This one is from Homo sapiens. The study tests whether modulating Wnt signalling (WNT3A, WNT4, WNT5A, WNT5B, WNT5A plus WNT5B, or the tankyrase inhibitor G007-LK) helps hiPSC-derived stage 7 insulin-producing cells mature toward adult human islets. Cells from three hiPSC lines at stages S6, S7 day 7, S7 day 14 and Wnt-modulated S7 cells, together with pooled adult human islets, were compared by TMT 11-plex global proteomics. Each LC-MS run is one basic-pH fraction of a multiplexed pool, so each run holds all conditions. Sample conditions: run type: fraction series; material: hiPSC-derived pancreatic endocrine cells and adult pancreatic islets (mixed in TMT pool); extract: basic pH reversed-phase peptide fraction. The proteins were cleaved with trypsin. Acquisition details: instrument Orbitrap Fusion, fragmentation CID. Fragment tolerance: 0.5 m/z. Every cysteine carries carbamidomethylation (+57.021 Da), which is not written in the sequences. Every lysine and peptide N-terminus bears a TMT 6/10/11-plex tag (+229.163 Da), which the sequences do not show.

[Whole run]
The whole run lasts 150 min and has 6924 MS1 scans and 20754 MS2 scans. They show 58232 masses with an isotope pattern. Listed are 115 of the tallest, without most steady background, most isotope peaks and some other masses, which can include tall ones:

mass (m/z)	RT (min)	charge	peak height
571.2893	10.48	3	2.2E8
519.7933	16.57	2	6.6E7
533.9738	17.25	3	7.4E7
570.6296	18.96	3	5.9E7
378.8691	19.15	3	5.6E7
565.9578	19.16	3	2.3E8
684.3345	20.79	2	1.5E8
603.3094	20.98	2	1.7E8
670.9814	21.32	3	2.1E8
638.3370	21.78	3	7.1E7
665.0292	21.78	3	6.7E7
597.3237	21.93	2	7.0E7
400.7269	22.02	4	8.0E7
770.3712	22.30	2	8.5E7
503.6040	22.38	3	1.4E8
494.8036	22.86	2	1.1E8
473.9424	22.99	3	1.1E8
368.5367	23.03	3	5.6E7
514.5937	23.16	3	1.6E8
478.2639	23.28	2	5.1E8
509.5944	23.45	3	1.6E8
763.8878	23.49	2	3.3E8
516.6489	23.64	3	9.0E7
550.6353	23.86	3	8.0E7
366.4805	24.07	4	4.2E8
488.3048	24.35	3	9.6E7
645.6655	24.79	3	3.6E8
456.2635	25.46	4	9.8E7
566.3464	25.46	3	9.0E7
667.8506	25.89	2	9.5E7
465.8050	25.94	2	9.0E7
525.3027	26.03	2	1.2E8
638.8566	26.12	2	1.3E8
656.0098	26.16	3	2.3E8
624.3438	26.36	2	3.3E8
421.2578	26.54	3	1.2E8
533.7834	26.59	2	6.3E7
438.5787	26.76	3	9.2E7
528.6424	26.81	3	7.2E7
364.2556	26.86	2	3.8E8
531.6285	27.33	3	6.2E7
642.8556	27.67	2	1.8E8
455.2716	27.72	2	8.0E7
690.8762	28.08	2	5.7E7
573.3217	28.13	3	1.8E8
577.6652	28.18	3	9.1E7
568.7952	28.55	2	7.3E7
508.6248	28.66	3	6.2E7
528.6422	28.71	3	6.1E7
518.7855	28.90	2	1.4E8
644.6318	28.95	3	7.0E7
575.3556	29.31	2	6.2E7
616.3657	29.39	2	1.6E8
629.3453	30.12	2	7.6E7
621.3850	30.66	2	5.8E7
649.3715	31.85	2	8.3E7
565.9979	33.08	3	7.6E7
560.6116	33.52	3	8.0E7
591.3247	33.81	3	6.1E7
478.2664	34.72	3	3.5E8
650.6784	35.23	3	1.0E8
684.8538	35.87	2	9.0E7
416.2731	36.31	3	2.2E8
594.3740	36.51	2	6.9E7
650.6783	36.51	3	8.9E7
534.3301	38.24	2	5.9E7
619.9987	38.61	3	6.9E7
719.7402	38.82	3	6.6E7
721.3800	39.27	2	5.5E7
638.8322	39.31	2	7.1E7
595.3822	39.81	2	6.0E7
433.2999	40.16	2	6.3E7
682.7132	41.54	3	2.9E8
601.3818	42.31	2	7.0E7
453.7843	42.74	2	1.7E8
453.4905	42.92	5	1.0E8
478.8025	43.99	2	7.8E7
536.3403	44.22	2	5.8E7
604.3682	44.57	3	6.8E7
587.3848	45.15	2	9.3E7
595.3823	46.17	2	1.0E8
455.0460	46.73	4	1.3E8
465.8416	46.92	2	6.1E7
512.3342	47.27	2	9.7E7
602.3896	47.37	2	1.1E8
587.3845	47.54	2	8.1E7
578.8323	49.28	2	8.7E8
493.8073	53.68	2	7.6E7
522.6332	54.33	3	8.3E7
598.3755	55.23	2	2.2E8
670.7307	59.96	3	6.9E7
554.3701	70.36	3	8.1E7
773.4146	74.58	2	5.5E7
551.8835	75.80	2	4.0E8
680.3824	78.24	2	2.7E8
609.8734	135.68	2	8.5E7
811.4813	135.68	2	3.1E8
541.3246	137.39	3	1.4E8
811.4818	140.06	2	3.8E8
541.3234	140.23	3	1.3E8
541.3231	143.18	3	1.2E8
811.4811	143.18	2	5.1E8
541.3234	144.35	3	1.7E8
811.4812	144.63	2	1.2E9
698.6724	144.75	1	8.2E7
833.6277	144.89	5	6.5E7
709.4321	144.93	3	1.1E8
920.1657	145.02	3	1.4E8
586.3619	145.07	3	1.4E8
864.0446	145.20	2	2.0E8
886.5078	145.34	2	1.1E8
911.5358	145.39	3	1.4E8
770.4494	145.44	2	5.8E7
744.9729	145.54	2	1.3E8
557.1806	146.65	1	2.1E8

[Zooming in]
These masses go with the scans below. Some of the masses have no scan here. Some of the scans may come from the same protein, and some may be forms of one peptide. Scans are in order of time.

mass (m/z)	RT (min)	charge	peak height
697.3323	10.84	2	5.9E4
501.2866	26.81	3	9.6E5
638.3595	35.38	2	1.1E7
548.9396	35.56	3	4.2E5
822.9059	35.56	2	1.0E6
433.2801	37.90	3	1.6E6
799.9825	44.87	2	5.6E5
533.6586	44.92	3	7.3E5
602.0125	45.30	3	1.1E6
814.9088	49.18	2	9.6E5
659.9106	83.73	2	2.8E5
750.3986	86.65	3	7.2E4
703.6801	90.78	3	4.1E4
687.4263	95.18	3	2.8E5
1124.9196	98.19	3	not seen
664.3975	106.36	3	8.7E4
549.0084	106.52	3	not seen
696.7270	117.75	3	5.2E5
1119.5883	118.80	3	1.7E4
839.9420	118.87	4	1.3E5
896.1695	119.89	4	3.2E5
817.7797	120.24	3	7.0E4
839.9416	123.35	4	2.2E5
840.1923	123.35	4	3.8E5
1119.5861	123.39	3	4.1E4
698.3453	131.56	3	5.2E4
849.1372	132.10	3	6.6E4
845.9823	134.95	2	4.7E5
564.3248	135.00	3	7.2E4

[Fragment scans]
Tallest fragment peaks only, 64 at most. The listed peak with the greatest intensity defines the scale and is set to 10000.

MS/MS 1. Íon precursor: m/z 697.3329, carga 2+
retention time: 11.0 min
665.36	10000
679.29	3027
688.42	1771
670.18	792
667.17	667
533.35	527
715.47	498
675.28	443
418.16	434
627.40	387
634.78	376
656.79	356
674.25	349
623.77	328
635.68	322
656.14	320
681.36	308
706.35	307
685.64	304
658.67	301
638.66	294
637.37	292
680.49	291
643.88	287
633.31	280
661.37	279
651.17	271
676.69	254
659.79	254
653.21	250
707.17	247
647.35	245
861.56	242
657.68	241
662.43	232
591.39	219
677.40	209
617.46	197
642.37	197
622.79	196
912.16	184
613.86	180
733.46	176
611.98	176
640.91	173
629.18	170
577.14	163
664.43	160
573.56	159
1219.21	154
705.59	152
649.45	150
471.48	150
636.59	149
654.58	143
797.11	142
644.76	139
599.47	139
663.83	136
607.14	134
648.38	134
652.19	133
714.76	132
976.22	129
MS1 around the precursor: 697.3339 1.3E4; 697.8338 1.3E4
Best match: LQM[+15.9949]QDDNER (90%)
Protein: Ras association domain-containing protein 2 (RASSF2, P50749)
Marked peaks:
y3	418.16
y4	533.35
precursor-H2O²⁺	688.42
b5	861.56

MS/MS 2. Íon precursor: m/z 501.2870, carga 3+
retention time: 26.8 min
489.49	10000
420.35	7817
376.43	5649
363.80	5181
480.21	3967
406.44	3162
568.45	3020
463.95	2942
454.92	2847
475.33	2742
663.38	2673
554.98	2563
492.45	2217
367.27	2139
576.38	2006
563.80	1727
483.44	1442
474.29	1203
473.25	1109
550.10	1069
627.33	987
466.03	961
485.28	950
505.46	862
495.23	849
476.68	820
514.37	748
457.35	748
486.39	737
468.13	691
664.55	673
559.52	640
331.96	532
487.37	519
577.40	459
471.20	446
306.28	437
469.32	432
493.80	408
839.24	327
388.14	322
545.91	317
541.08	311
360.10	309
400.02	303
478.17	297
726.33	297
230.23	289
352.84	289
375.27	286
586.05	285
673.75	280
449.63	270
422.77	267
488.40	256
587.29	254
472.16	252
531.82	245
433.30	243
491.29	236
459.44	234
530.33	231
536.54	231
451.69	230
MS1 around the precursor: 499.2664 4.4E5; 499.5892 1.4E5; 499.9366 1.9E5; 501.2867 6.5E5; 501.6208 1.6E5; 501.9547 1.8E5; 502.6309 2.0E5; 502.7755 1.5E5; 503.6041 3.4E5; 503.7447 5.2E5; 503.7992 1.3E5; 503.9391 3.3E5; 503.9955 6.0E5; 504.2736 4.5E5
Best match: HPM[+15.9949]DLSTVK (99%)
Protein: Bromodomain-containing protein 3 (BRD3, Q15059) (or a close relative)
Marked peaks:
b4²⁺	363.80
b1	367.27
y1	376.43
b5²⁺	420.35
b6-H2O²⁺	454.92
y2-H2O	457.35
b6²⁺	463.95
y2	475.33
precursor-H2O³⁺	495.23
b7-H2O²⁺	505.46
b7²⁺	514.37
b8-H2O²⁺	554.98
b8²⁺	563.80
y8²⁺	568.45
y3	576.38
y3 M+1	577.40
y4	663.38
y4 M+1	664.55
b4	726.33

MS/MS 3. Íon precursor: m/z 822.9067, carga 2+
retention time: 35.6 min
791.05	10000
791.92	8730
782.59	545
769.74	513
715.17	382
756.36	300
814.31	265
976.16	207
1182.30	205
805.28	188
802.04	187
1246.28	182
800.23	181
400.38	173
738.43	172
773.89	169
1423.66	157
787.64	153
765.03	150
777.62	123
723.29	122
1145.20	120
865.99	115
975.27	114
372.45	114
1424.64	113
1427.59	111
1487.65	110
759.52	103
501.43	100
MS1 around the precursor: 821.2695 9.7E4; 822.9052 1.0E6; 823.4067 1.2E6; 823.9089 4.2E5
Best match: GITGSCGLM[+15.9949]ANYR (90%)
Protein: Malonyl-CoA decarboxylase, mitochondrial (MLYCD, O95822)
Marked peaks:
b6	805.28

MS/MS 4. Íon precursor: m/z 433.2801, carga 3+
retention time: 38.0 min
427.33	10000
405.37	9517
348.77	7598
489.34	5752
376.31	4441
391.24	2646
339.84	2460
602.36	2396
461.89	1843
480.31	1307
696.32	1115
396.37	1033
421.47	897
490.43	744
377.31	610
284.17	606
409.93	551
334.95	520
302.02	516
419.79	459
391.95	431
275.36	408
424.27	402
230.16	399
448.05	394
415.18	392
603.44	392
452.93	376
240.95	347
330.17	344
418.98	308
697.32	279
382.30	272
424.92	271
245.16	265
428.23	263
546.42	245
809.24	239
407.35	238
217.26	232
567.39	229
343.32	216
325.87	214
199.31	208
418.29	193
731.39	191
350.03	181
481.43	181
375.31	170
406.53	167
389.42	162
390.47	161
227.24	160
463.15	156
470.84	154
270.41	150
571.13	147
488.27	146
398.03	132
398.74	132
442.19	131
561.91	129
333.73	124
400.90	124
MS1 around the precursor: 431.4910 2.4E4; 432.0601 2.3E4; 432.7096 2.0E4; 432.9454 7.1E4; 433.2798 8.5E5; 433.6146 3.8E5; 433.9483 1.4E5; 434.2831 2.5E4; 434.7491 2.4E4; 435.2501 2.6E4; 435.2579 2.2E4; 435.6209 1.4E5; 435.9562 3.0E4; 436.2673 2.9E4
Best match: IHSEILK (80%)
Marked peaks:
y2²⁺	245.16
b3²⁺	284.17
b4-H2O²⁺	339.84
b1	343.32
b4²⁺	348.77
y1	376.31
y1 M+1	377.31
b5-H2O²⁺	396.37
b5²⁺	405.37
y5²⁺	409.93
precursor-H2O³⁺	427.33
b6²⁺	461.89
b2	480.31
b2 M+1	481.43
y2	489.34
y2 M+1	490.43
b3	567.39
y3	602.36
y3 M+1	603.44
b4	696.32
b4 M+1	697.32

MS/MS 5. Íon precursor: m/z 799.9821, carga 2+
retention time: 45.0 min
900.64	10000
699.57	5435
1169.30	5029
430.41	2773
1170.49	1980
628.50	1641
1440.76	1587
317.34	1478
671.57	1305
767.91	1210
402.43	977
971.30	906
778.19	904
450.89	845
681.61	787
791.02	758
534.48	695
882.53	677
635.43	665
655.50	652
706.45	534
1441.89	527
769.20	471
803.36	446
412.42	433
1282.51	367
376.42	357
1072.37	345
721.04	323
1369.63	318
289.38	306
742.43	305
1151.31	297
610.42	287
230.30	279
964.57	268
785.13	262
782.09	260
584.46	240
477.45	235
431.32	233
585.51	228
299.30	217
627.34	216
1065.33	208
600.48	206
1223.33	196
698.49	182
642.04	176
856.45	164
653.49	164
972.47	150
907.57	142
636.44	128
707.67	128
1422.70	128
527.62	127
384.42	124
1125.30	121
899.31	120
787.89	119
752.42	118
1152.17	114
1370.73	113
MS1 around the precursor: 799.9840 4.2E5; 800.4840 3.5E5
Best match: SLPTAPPATGTK (99%)
Protein: Serine protease 1 (PRSS1, P07477)
Marked peaks:
a1	289.38
b1	317.34
y1	376.42
a2	402.43
b2-H2O	412.42
b2	430.41
b2 M+1	431.32
y7²⁺	450.89
y2	477.45
y3	534.48
a4	600.48
b4-H2O	610.42
b4	628.50
y4	635.43
y4 M+1	636.44
a5	671.57
b5-H2O	681.61
b5	699.57
y5	706.45
precursor-H2O²⁺	791.02
y7-H2O	882.53
y7	900.64
b8	964.57

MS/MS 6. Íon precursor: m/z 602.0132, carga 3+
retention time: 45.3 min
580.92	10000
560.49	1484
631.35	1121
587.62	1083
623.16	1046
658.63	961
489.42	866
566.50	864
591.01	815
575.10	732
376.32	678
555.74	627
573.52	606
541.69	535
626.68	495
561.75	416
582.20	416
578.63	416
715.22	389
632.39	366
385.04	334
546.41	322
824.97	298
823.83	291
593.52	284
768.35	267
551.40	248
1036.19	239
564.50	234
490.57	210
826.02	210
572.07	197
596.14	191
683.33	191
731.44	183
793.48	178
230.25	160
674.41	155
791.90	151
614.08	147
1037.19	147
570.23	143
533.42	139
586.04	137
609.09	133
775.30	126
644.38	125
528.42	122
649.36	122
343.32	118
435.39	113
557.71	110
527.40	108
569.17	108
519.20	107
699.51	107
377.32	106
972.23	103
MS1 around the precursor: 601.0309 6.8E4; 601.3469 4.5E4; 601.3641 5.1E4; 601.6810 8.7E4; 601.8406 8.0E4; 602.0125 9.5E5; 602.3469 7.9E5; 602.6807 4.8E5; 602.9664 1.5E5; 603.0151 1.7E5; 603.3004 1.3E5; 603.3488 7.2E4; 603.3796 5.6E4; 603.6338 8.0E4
Best match: IIAM[+15.9949]TCTHAALK (99%)
Protein: RNA helicase aquarius (AQR, O60306)
Marked peaks:
y1	376.32
y1 M+1	377.32
y5²⁺	385.04
y2	489.42
y2 M+1	490.57
y3	560.49
b8²⁺	587.62
b9²⁺	623.16
y4	631.35
y4 M+1	632.39
b10²⁺	658.63
b11²⁺	715.22
y5	768.35

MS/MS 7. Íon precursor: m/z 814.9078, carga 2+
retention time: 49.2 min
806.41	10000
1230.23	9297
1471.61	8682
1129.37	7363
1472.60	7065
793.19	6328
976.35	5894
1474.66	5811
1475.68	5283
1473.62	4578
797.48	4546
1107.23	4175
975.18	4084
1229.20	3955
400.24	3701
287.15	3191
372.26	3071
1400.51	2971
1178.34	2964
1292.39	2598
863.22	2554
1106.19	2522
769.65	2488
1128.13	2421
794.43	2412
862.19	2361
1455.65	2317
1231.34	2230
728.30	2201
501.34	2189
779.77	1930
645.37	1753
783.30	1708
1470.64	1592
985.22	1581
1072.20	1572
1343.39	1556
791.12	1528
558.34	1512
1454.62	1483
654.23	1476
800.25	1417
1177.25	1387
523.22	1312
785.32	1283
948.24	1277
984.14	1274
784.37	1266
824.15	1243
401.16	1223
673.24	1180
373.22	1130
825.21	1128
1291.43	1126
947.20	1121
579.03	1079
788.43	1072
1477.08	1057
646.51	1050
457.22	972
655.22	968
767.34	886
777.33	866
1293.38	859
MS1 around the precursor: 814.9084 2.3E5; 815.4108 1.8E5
Best match: GITGSCGLMANYR (99%)
Protein: Malonyl-CoA decarboxylase, mitochondrial (MLYCD, O95822)
Marked peaks:
b1	287.15
b2	400.24
b2 M+1	401.16
y4	523.22
y5	654.23
y6	767.34
y7	824.15
b7	862.19
b8	975.18
y8	984.14
b9	1106.19
y10	1128.13
b10	1177.25
y11	1229.20
b11	1291.43

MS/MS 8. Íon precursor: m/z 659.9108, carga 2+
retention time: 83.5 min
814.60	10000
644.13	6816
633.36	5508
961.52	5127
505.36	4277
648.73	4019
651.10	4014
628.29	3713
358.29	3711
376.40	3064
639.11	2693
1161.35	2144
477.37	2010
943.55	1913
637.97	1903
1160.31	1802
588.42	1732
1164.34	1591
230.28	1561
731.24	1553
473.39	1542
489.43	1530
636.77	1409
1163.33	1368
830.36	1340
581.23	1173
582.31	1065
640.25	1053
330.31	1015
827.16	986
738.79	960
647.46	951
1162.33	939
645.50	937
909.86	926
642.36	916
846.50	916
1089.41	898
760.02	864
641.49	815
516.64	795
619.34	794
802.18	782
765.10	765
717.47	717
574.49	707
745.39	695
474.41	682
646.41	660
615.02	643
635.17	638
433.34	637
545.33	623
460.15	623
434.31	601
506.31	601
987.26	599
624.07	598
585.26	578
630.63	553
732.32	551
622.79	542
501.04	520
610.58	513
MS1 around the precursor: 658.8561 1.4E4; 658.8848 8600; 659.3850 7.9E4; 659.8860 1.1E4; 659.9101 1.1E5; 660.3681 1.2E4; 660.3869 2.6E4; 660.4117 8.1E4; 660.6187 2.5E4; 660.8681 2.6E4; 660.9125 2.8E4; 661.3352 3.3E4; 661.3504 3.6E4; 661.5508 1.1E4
Best match: QFPEVIK (99%)
Protein: Bromodomain adjacent to zinc finger domain protein 2A (BAZ2A, Q9UIF9)
Marked peaks:
a1	330.31
b1	358.29
y1	376.40
a2	477.37
y2	489.43
b2	505.36
b2 M+1	506.31
a3	574.49
b3-NH3	585.26
y3	588.42
precursor-H2O²⁺	651.10
y4	717.47
y5	814.60
b5	830.36
b6	943.55
y6	961.52

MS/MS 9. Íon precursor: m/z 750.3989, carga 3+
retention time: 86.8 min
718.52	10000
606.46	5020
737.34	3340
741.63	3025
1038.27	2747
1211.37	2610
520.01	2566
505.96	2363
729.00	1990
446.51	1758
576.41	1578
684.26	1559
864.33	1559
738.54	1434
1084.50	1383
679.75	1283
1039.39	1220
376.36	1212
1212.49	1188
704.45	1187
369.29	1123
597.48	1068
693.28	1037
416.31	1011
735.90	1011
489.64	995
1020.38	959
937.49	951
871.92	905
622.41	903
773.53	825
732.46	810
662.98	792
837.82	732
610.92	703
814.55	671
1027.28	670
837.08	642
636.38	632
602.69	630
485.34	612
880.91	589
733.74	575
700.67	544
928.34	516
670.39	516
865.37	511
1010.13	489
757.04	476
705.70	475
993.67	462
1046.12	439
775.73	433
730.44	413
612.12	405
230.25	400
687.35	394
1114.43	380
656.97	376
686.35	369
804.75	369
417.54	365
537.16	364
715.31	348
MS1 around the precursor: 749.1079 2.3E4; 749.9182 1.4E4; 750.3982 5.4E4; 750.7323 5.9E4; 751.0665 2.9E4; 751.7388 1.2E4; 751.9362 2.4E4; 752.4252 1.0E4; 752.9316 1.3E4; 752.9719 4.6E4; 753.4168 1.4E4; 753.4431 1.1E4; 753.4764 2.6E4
Best match: AALHDPGFPSYCQSLK (99%)
Protein: Bromodomain adjacent to zinc finger domain protein 2A (BAZ2A, Q9UIF9)
Marked peaks:
b5²⁺	369.29
y1	376.36
b7²⁺	446.51
b3	485.34
b8²⁺	520.01
y3	576.41
y8-H2O²⁺	597.48
y8²⁺	606.46
b4	622.41
y9²⁺	679.75
b11-H2O²⁺	684.26
y4-H2O	686.35
y4-NH3	687.35
b11²⁺	693.28
y4	704.45
b5	737.34
b5 M+1	738.54
y11²⁺	757.04
b12²⁺	773.53
y12²⁺	814.55
y5	864.33
y5 M+1	865.37
b14-H2O²⁺	871.92
b14²⁺	880.91
b15²⁺	937.49
b8	1038.27
b8 M+1	1039.39
y7	1114.43
y8	1211.37
y8 M+1	1212.49

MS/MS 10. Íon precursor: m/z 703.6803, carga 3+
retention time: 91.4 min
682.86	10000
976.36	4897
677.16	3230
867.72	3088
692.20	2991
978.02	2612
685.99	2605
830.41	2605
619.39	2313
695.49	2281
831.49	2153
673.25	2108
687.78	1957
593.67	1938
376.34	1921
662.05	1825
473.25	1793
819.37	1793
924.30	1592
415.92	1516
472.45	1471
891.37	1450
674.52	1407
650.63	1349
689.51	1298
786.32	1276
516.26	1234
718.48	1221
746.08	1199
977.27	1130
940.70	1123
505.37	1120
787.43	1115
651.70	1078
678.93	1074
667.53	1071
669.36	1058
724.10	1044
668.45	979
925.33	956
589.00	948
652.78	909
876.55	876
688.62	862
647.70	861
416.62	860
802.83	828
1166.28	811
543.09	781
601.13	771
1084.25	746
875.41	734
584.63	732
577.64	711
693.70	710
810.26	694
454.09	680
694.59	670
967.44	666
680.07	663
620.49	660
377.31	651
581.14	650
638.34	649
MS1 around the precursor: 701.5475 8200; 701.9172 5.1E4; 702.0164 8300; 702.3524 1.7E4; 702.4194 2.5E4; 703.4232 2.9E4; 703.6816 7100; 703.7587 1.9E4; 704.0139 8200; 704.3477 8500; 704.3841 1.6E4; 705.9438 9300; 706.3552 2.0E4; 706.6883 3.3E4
Best match: AYLM[+15.9949]SICCM[+15.9949]VNEK (90%)
Protein: RNA helicase aquarius (AQR, O60306)
Marked peaks:
y1	376.34
y1 M+1	377.31
y2	505.37
b7²⁺	543.09
y7²⁺	593.67
y3	619.39
y3 M+1	620.49
y9²⁺	693.70
y4	718.48
b10²⁺	746.08
b11²⁺	802.83
b12²⁺	867.72

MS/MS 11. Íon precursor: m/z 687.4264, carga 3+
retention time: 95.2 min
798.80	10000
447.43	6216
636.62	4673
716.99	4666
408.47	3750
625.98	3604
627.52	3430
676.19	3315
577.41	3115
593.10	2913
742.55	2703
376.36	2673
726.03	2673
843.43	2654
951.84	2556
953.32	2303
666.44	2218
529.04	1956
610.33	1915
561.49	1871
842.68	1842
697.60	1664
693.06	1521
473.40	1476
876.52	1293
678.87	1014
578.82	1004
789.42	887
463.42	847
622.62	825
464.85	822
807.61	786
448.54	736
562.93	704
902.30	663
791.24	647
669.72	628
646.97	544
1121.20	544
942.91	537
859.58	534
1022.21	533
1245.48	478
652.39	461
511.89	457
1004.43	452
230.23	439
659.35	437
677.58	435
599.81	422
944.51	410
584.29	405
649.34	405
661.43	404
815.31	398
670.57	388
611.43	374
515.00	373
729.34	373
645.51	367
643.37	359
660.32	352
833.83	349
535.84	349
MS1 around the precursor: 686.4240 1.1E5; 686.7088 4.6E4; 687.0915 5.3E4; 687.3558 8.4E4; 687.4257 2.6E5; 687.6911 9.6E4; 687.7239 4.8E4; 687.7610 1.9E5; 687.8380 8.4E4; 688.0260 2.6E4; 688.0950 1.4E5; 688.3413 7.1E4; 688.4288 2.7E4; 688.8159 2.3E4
Best match: LKDLQQSLVNSK (99%)
Protein: A-kinase anchor protein 9 (AKAP9, Q99996)
Marked peaks:
y1	376.36
b3²⁺	408.47
y2	463.42
b4²⁺	464.85
b5²⁺	529.04
y3	577.41
b6²⁺	593.10
b7-H2O²⁺	627.52
b7²⁺	636.62
y4-NH3	659.35
y4	676.19
b8²⁺	693.06
b9²⁺	742.55
y5	789.42
b11²⁺	843.43
y6	876.52
y7	1004.43

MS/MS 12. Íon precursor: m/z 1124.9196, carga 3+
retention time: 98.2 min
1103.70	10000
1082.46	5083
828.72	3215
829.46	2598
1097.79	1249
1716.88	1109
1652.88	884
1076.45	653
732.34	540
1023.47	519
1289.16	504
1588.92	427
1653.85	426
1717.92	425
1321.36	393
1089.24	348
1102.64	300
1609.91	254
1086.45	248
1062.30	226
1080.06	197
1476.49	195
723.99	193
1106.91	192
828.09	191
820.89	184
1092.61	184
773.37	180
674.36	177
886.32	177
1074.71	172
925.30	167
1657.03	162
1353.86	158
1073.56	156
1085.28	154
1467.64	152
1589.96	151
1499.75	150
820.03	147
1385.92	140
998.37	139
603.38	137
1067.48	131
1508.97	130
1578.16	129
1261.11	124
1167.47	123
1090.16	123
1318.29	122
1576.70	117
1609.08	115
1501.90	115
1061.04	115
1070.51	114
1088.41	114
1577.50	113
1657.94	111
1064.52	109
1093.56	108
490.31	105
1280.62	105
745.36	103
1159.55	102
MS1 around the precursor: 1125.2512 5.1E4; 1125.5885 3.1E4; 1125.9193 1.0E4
Best match: QSTQVM[+15.9949]AASM[+15.9949]SAFDPLKNQDEINK (90%)
Protein: Protein TFG (TFG, Q92734)
Marked peaks:
y4	732.34
y10²⁺	828.72
b8	1062.30
y7	1089.24
y7 M+1	1090.16
y15-H2O²⁺	1103.70
b20²⁺	1321.36
b14	1716.88
b14 M+1	1717.92

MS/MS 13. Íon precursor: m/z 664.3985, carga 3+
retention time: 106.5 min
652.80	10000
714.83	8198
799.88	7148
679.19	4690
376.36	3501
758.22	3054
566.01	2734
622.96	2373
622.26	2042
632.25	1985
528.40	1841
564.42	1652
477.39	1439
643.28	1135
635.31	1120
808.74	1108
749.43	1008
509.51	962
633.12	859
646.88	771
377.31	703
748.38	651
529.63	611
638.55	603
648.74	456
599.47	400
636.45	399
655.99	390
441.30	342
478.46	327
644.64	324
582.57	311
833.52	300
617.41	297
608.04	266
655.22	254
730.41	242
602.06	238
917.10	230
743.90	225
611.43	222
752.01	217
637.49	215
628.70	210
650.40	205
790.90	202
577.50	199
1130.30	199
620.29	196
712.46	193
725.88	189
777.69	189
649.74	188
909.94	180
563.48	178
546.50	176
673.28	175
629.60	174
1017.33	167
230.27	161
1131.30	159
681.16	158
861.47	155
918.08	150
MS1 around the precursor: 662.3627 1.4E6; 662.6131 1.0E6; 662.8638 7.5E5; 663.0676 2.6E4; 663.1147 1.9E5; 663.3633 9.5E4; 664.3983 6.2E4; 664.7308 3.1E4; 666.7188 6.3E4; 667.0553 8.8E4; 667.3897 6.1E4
Best match: TVATASQEIIIASTK (90%)
Protein: Nuclear factor of activated T-cells, cytoplasmic 3 (NFATC3, Q12968)
Marked peaks:
y1	376.36
y1 M+1	377.31
y2	477.39
y2 M+1	478.46
b8²⁺	509.51
y3	564.42
b9²⁺	566.01
y4-H2O	617.41
b10²⁺	622.26
y4	635.31
y4 M+1	636.45
b11²⁺	679.19
b12²⁺	714.83
b13²⁺	758.22
b14-H2O²⁺	799.88
b14²⁺	808.74

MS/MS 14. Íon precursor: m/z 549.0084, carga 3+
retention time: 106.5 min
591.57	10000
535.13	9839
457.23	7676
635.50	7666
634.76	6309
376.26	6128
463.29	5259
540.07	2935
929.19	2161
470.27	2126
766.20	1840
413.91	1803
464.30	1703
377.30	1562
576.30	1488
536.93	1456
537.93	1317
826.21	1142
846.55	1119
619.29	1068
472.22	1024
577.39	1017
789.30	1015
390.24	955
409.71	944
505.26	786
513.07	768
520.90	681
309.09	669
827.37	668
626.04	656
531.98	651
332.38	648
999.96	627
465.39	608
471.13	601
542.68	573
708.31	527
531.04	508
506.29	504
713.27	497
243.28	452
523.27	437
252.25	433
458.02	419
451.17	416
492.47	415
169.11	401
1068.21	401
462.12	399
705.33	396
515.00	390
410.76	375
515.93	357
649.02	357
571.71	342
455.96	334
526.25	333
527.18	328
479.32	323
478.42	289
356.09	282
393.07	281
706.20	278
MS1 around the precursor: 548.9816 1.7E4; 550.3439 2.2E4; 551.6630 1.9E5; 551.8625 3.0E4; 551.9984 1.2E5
Best match: QNQLILEISK isolated at M+1 (99%)
Protein: A-kinase anchor protein 9 (AKAP9, Q99996)
Marked peaks:
y1	376.26
y1 M+1	377.30
y5²⁺	409.71
b5²⁺	413.91
y6-H2O²⁺	457.23
y2	463.29
y2 M+1	464.30
b6²⁺	470.27
b2	472.22
b7²⁺	535.13
y3	576.30
b8²⁺	591.57
b9²⁺	634.76
y4	705.33

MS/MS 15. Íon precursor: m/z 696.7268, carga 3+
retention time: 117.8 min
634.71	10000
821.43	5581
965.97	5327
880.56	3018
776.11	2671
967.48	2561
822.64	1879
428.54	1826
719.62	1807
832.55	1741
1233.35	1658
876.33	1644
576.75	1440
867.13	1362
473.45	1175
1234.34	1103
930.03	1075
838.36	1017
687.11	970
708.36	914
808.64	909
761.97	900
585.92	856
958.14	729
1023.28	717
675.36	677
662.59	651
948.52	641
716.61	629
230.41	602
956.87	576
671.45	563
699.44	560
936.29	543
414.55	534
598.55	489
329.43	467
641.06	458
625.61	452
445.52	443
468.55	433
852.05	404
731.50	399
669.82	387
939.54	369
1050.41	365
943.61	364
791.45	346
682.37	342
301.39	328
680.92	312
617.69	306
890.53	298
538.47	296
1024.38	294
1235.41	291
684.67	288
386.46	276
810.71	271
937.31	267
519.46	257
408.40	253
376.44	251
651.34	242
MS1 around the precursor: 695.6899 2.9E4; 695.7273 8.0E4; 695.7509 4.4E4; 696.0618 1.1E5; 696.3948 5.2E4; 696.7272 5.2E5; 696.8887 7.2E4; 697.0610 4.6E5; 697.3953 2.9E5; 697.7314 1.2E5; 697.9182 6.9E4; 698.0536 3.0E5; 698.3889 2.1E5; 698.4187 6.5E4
Best match: VGSPERPLSDLGLISYR (99%)
Protein: Histone acetyltransferase KAT7 (KAT7, O95251)
Marked peaks:
b6²⁺	428.54
b3	473.45
b9²⁺	576.75
b10²⁺	634.71
y5	651.34
b5	699.44
y6	708.36
b12²⁺	719.62
b13²⁺	776.11
y14²⁺	808.64
y7	821.43
b14²⁺	832.55
b6-NH3	838.36
y15²⁺	852.05
b15-H2O²⁺	867.13
b15²⁺	876.33
y16²⁺	880.56

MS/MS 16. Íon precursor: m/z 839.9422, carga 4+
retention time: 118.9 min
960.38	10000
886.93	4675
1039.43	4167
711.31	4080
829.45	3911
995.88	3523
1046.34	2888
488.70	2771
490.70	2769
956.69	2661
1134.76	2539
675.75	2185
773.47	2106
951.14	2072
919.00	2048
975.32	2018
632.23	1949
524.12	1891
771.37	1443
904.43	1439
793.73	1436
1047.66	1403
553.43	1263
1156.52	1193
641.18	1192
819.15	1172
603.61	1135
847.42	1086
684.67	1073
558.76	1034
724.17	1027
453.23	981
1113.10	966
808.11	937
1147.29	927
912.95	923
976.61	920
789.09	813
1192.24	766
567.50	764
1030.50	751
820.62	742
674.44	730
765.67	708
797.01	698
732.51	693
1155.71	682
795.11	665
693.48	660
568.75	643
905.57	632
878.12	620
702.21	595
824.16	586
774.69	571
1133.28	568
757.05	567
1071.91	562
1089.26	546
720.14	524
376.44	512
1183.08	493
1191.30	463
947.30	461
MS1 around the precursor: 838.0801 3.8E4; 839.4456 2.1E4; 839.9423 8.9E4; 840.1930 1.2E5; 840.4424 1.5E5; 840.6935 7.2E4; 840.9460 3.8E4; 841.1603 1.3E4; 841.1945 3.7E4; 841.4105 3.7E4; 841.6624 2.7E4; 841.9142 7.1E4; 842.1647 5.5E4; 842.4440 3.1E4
Best match: QSTQVMAASM[+15.9949]SAFDPLKNQDEINK (98%)
Protein: Protein TFG (TFG, Q92734)
Marked peaks:
b4	674.44
y4	732.51
b5	773.47
b13²⁺	793.73
y10²⁺ or y5-H2O	829.45
y5	847.42
y11²⁺	886.93
b6	904.43
b6 M+1	905.57
y12-H2O²⁺	951.14
y12²⁺	960.38
b7 or y6	975.32
y13²⁺	995.88
y14²⁺	1039.43
b8	1046.34
b17²⁺	1134.76
y16²⁺	1156.52

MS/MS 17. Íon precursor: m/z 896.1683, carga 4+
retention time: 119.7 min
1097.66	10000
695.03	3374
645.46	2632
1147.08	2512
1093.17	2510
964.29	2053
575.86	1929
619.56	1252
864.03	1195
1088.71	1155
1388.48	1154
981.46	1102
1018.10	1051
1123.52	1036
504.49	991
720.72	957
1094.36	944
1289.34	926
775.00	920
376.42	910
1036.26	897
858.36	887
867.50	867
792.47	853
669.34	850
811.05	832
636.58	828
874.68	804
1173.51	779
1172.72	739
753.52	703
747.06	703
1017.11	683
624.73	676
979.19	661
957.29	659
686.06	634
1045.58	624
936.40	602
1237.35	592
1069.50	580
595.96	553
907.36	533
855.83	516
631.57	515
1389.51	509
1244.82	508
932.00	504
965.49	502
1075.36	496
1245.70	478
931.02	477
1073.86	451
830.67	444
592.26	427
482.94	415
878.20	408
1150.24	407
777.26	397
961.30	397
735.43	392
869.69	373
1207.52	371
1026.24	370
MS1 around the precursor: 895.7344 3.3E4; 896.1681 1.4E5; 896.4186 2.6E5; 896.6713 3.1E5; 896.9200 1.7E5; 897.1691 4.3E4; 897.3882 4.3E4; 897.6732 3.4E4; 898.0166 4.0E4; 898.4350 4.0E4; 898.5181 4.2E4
Best match: DSCQGDSGGPVVCN[+0.9840]GQLQGVVSWGDGCAQK (90%); DSCQGDSGGPVVCNGQ[+0.9840]LQGVVSWGDGCAQK (5%)
The site of the modification is ambiguous.
Protein: Serine protease 1 (PRSS1, P07477)
Marked peaks for the leading candidate:
y1	376.42
y2	504.49
y8²⁺	575.86
b3	592.26
y9²⁺	619.56
b11²⁺	645.46
b12²⁺	695.03
y4	735.43
y12²⁺	747.06
b13²⁺	775.00
b5	777.26
y5	792.47
y13²⁺	811.05
y14²⁺	867.50
y6	907.36
b7-H2O	961.30
y7	964.29
b7	979.19
b17²⁺	981.46
b8	1036.26
b18²⁺	1045.58
b9-H2O	1075.36
y18-H2O²⁺	1088.71
b9	1093.17
b9 M+1	1094.36
y18²⁺	1097.66
b20²⁺	1123.52
y19²⁺	1147.08
b22-H2O²⁺	1207.52
y9	1237.35
b11	1289.34
b12	1388.48
b12 M+1	1389.51

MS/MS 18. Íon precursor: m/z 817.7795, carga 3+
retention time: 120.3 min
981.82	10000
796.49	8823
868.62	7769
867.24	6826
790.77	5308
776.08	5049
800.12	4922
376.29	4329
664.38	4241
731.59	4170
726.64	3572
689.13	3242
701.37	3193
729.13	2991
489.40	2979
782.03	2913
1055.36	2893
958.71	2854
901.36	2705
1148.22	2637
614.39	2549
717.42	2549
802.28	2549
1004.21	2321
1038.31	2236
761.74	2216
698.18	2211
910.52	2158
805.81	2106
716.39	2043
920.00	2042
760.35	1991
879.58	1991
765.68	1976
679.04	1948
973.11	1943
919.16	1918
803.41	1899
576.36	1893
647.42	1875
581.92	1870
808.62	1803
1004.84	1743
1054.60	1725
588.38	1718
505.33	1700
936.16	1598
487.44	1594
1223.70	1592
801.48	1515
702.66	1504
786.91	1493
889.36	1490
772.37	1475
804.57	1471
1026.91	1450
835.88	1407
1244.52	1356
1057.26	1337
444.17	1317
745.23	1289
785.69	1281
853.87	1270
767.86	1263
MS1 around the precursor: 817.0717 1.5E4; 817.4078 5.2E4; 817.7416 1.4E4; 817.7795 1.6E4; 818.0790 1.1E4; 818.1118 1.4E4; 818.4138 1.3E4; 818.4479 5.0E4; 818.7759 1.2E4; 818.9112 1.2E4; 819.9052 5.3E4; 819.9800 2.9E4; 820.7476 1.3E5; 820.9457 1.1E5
Best match: VHLSNVGPEMTGVTVSGLTPAR (99%)
Protein: Protein sidekick-1 (SDK1, Q7Z5N4)
Marked peaks:
y4	444.17
b9²⁺	581.92
y6	614.39
b10²⁺	647.42
b11²⁺	698.18
y7	701.37
b12-H2O²⁺	717.42
b12²⁺	726.64
b13²⁺	776.08
y16²⁺	786.91
y8	800.12
b6	879.58
y9	901.36
b16-H2O²⁺	910.52
b18²⁺	1004.84
b19²⁺	1055.36

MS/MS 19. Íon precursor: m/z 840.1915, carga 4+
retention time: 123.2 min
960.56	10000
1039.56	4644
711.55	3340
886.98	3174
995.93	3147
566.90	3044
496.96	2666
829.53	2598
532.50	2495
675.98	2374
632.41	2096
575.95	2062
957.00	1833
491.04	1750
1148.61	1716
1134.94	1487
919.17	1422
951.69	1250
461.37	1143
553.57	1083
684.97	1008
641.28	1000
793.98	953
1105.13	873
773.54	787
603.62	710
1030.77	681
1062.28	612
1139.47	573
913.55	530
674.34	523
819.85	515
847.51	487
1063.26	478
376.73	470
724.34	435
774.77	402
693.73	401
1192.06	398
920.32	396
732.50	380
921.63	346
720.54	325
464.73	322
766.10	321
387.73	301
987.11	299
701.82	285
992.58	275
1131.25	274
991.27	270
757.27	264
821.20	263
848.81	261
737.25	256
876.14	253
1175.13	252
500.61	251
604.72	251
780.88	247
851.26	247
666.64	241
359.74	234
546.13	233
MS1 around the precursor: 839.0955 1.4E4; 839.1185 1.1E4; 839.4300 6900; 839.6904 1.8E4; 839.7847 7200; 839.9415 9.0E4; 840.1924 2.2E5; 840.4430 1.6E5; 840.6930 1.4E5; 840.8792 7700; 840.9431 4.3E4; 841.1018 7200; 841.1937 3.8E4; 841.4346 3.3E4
Against scan 16, the neutral mass is about 1.00 Da heavier. The peaks in common include that scan's b5, b17²⁺, y4, y5, y11²⁺, y12²⁺, y13²⁺ and y14²⁺.
Best match: QSTQVM[+15.9949]AASMSAFDPLKN[+0.9840]QDEINK (75%); QSTQVM[+15.9949]AASMSAFDPLKNQ[+0.9840]DEINK (10%); QSTQ[+0.9840]VM[+15.9949]AASMSAFDPLKNQDEINK (5%)
The site of the modification is ambiguous.
Protein: Protein TFG (TFG, Q92734)
Marked peaks for the leading candidate:
b4	674.34
y4	732.50
b5	773.54
y10²⁺ or y5-H2O	829.53
y5	847.51
y11²⁺	886.98
y12-H2O²⁺	951.69
y12²⁺	960.56
y13²⁺	995.93
y14²⁺	1039.56
y15²⁺	1105.13
b17²⁺	1134.94
y16²⁺	1148.61
b18²⁺	1192.06

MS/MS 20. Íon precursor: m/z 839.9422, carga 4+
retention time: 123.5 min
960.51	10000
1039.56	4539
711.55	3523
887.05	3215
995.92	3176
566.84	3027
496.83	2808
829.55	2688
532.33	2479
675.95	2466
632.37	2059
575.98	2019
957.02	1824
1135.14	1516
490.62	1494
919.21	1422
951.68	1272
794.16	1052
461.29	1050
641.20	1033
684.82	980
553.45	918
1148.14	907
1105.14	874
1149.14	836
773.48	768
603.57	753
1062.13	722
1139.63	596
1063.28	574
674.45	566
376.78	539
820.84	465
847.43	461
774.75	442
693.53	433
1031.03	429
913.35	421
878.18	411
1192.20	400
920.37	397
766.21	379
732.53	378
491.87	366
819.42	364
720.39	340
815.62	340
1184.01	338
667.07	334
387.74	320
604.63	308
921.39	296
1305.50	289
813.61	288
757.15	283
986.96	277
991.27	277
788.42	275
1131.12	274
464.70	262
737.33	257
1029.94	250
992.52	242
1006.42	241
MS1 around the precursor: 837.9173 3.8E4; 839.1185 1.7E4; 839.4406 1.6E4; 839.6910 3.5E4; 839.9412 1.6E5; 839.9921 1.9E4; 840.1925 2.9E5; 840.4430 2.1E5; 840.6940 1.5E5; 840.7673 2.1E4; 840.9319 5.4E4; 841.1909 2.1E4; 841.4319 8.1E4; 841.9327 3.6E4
Same precursor as scan 16, but 5 min later. A modification may sit on another residue here, which would move the fragments between the two sites. The peaks in common include that scan's b4, b5, y4, y5, y12²⁺, y13²⁺ and y14²⁺.
Best match: QSTQVM[+15.9949]AASMSAFDPLKNQDEINK (95%)
Protein: Protein TFG (TFG, Q92734)
Marked peaks:
y3	603.57
y3 M+1	604.63
b4	674.45
y4	732.53
b5	773.48
y5	847.43
y12²⁺	960.51
y13²⁺	995.92
y14²⁺	1039.56
y16²⁺	1148.14

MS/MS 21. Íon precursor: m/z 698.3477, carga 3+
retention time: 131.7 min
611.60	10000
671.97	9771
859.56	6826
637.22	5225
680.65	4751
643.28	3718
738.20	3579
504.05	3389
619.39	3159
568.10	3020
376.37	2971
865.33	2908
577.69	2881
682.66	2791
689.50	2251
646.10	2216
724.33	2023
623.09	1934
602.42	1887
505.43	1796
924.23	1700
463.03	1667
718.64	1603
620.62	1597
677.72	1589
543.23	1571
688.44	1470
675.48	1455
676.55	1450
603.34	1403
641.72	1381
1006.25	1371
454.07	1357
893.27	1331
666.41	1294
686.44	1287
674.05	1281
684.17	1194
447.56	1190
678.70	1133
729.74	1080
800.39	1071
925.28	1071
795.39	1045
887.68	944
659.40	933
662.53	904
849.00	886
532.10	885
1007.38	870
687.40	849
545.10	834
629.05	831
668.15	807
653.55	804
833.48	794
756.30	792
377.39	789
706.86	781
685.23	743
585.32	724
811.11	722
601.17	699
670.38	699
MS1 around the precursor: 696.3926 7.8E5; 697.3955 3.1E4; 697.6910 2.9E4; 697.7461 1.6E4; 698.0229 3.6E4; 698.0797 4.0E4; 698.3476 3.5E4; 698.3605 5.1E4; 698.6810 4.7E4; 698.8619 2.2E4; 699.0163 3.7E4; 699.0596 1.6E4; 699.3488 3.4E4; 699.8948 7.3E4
Relative to scan 10, the neutral mass is about 16.00 Da lighter. The peaks in common include that scan's y1, y3 and y4. Moved by the same mass, divided by the ion's charge: scan 10's b10²⁺ to 738.20, b12²⁺ to 859.56, y7²⁺ to 585.32.
Best match: AYLM[+15.9949]SICCMVNEK (99%)
Protein: RNA helicase aquarius (AQR, O60306)
Marked peaks:
y1	376.37
y1 M+1	377.39
b6²⁺	463.03
y2 or y6²⁺	505.43
y7²⁺	585.32
y3-NH3	602.42
y3	619.39
b8²⁺	623.09
b9²⁺	688.44
y4	718.64
b4	724.33
b10²⁺	738.20
b12²⁺	859.56

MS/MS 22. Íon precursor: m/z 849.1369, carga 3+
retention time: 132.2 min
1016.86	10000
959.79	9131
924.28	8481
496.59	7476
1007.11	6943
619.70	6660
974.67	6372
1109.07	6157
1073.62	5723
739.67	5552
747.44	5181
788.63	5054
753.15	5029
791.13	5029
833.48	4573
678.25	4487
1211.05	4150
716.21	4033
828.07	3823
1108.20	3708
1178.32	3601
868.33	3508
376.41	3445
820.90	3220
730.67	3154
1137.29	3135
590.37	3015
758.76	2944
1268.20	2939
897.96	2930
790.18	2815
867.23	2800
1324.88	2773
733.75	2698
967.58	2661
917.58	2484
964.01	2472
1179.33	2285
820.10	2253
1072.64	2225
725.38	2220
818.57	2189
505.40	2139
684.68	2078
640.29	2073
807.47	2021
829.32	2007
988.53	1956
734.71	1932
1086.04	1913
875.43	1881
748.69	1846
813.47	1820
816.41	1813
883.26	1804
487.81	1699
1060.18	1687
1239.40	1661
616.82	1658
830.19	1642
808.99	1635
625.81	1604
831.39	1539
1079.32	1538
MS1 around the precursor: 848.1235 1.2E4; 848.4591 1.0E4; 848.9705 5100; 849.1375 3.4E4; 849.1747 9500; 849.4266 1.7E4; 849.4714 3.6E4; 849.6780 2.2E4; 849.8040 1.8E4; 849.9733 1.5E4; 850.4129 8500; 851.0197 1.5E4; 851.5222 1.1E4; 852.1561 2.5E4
Best match: CKENGAFTVLVDN[+0.9840]YVK (35%); CKEN[+0.9840]GAFTVLVDNYVK (15%)
The site of the modification is ambiguous.
Protein: Isoleucine--tRNA ligase, cytoplasmic (IARS1, P41252), if the peptide is right
Marked peaks for the leading candidate:
y1	376.41
y8²⁺	590.37
b9²⁺	733.75
b2	747.44
y4	753.15
b10²⁺	790.18
y5	868.33
y6	967.58
b15²⁺	1086.04

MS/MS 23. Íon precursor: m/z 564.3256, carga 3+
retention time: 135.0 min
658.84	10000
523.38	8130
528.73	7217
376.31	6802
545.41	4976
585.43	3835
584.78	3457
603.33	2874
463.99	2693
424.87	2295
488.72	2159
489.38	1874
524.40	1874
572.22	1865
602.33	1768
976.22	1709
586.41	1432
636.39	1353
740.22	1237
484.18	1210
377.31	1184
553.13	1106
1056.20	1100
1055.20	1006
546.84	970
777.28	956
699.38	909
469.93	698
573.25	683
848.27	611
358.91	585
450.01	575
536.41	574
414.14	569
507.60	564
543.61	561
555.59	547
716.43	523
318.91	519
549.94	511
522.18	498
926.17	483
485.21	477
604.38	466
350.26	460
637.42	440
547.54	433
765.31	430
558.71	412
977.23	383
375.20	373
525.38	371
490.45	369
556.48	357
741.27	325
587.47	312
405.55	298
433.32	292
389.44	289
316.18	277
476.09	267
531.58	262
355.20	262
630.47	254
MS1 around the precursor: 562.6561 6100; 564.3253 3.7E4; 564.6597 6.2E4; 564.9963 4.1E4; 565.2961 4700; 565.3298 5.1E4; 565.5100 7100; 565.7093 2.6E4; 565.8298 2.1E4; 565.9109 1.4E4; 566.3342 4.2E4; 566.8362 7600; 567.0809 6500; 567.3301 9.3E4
Best match: ENVPAWEIFK (98%)
Protein: RNA helicase aquarius (AQR, O60306)
Marked peaks:
y1	376.31
y1 M+1	377.31
b6²⁺	463.99
y2	523.38
y2 M+1	524.40
b7²⁺	528.73
b3	572.22
b3 M+1	573.25
b8²⁺	584.78
y3	636.39
y3 M+1	637.42
b9²⁺	658.84
b5	740.22
b5 M+1	741.27
y4	765.31

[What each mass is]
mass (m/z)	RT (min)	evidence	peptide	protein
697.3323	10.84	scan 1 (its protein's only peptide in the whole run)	LQM[+15.9949]QDDNER	RASSF2 (rests on one peptide)
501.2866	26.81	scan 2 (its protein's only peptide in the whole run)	HPM[+15.9949]DLSTVK	BRD3 (or a close relative) (rests on one peptide)
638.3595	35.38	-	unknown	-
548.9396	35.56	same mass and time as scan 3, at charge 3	GITGSCGLM[+15.9949]ANYR	MLYCD
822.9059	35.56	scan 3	GITGSCGLM[+15.9949]ANYR	MLYCD
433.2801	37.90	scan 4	IHSEILK (uncertain)	-
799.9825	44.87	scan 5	SLPTAPPATGTK	PRSS1
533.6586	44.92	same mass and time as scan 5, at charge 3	SLPTAPPATGTK	PRSS1
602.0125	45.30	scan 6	IIAM[+15.9949]TCTHAALK	AQR
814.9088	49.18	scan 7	GITGSCGLMANYR	MLYCD
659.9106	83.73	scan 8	QFPEVIK	BAZ2A
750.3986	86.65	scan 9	AALHDPGFPSYCQSLK	BAZ2A
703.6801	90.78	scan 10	AYLM[+15.9949]SICCM[+15.9949]VNEK	AQR
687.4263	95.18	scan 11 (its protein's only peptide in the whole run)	LKDLQQSLVNSK	AKAP9 (rests on one peptide)
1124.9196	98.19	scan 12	QSTQVM[+15.9949]AASM[+15.9949]SAFDPLKNQDEINK	TFG
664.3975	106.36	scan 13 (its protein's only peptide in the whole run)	TVATASQEIIIASTK	NFATC3 (rests on one peptide)
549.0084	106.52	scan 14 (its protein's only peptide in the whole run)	QNQLILEISK isolated at M+1	AKAP9 (rests on one peptide)
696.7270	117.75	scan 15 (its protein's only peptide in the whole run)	VGSPERPLSDLGLISYR	KAT7 (rests on one peptide)
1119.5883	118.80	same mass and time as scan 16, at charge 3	QSTQVMAASM[+15.9949]SAFDPLKNQDEINK	TFG
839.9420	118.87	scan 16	QSTQVMAASM[+15.9949]SAFDPLKNQDEINK	TFG
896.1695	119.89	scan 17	DSCQGDSGGPVVCN[+0.9840]GQLQGVVSWGDGCAQK (site uncertain)	PRSS1
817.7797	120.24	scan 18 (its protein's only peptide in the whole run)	VHLSNVGPEMTGVTVSGLTPAR	SDK1 (rests on one peptide)
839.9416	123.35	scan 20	QSTQVM[+15.9949]AASMSAFDPLKNQDEINK	TFG
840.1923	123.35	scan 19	QSTQVM[+15.9949]AASMSAFDPLKN[+0.9840]QDEINK (site uncertain)	TFG
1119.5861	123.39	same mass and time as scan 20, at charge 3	QSTQVM[+15.9949]AASMSAFDPLKNQDEINK	TFG
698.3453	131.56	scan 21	AYLM[+15.9949]SICCMVNEK	AQR
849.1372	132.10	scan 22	CKENGAFTVLVDN[+0.9840]YVK (only a guess)	IARS1, if the peptide is right
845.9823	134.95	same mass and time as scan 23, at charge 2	ENVPAWEIFK	AQR
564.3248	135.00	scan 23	ENVPAWEIFK	AQR

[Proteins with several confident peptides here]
- Scans 5 and 17: 2 peptides of Serine protease 1 (PRSS1, P07477). These scans cover residues 127-138 and 194-223 of its 247 residues.
- Scans 6, 10, 21 and 23: 3 peptides of RNA helicase aquarius (AQR, O60306). These scans cover residues 89-101, 104-113 and 1034-1045 of its 1485 residues.
- Scans 8 and 9: 2 peptides of Bromodomain adjacent to zinc finger domain protein 2A (BAZ2A, Q9UIF9). These scans cover residues 589-595 and 906-921 of its 1905 residues.
- Scans 11 and 14: 2 peptides of A-kinase anchor protein 9 (AKAP9, Q99996). These scans cover residues 692-713 of its 3907 residues.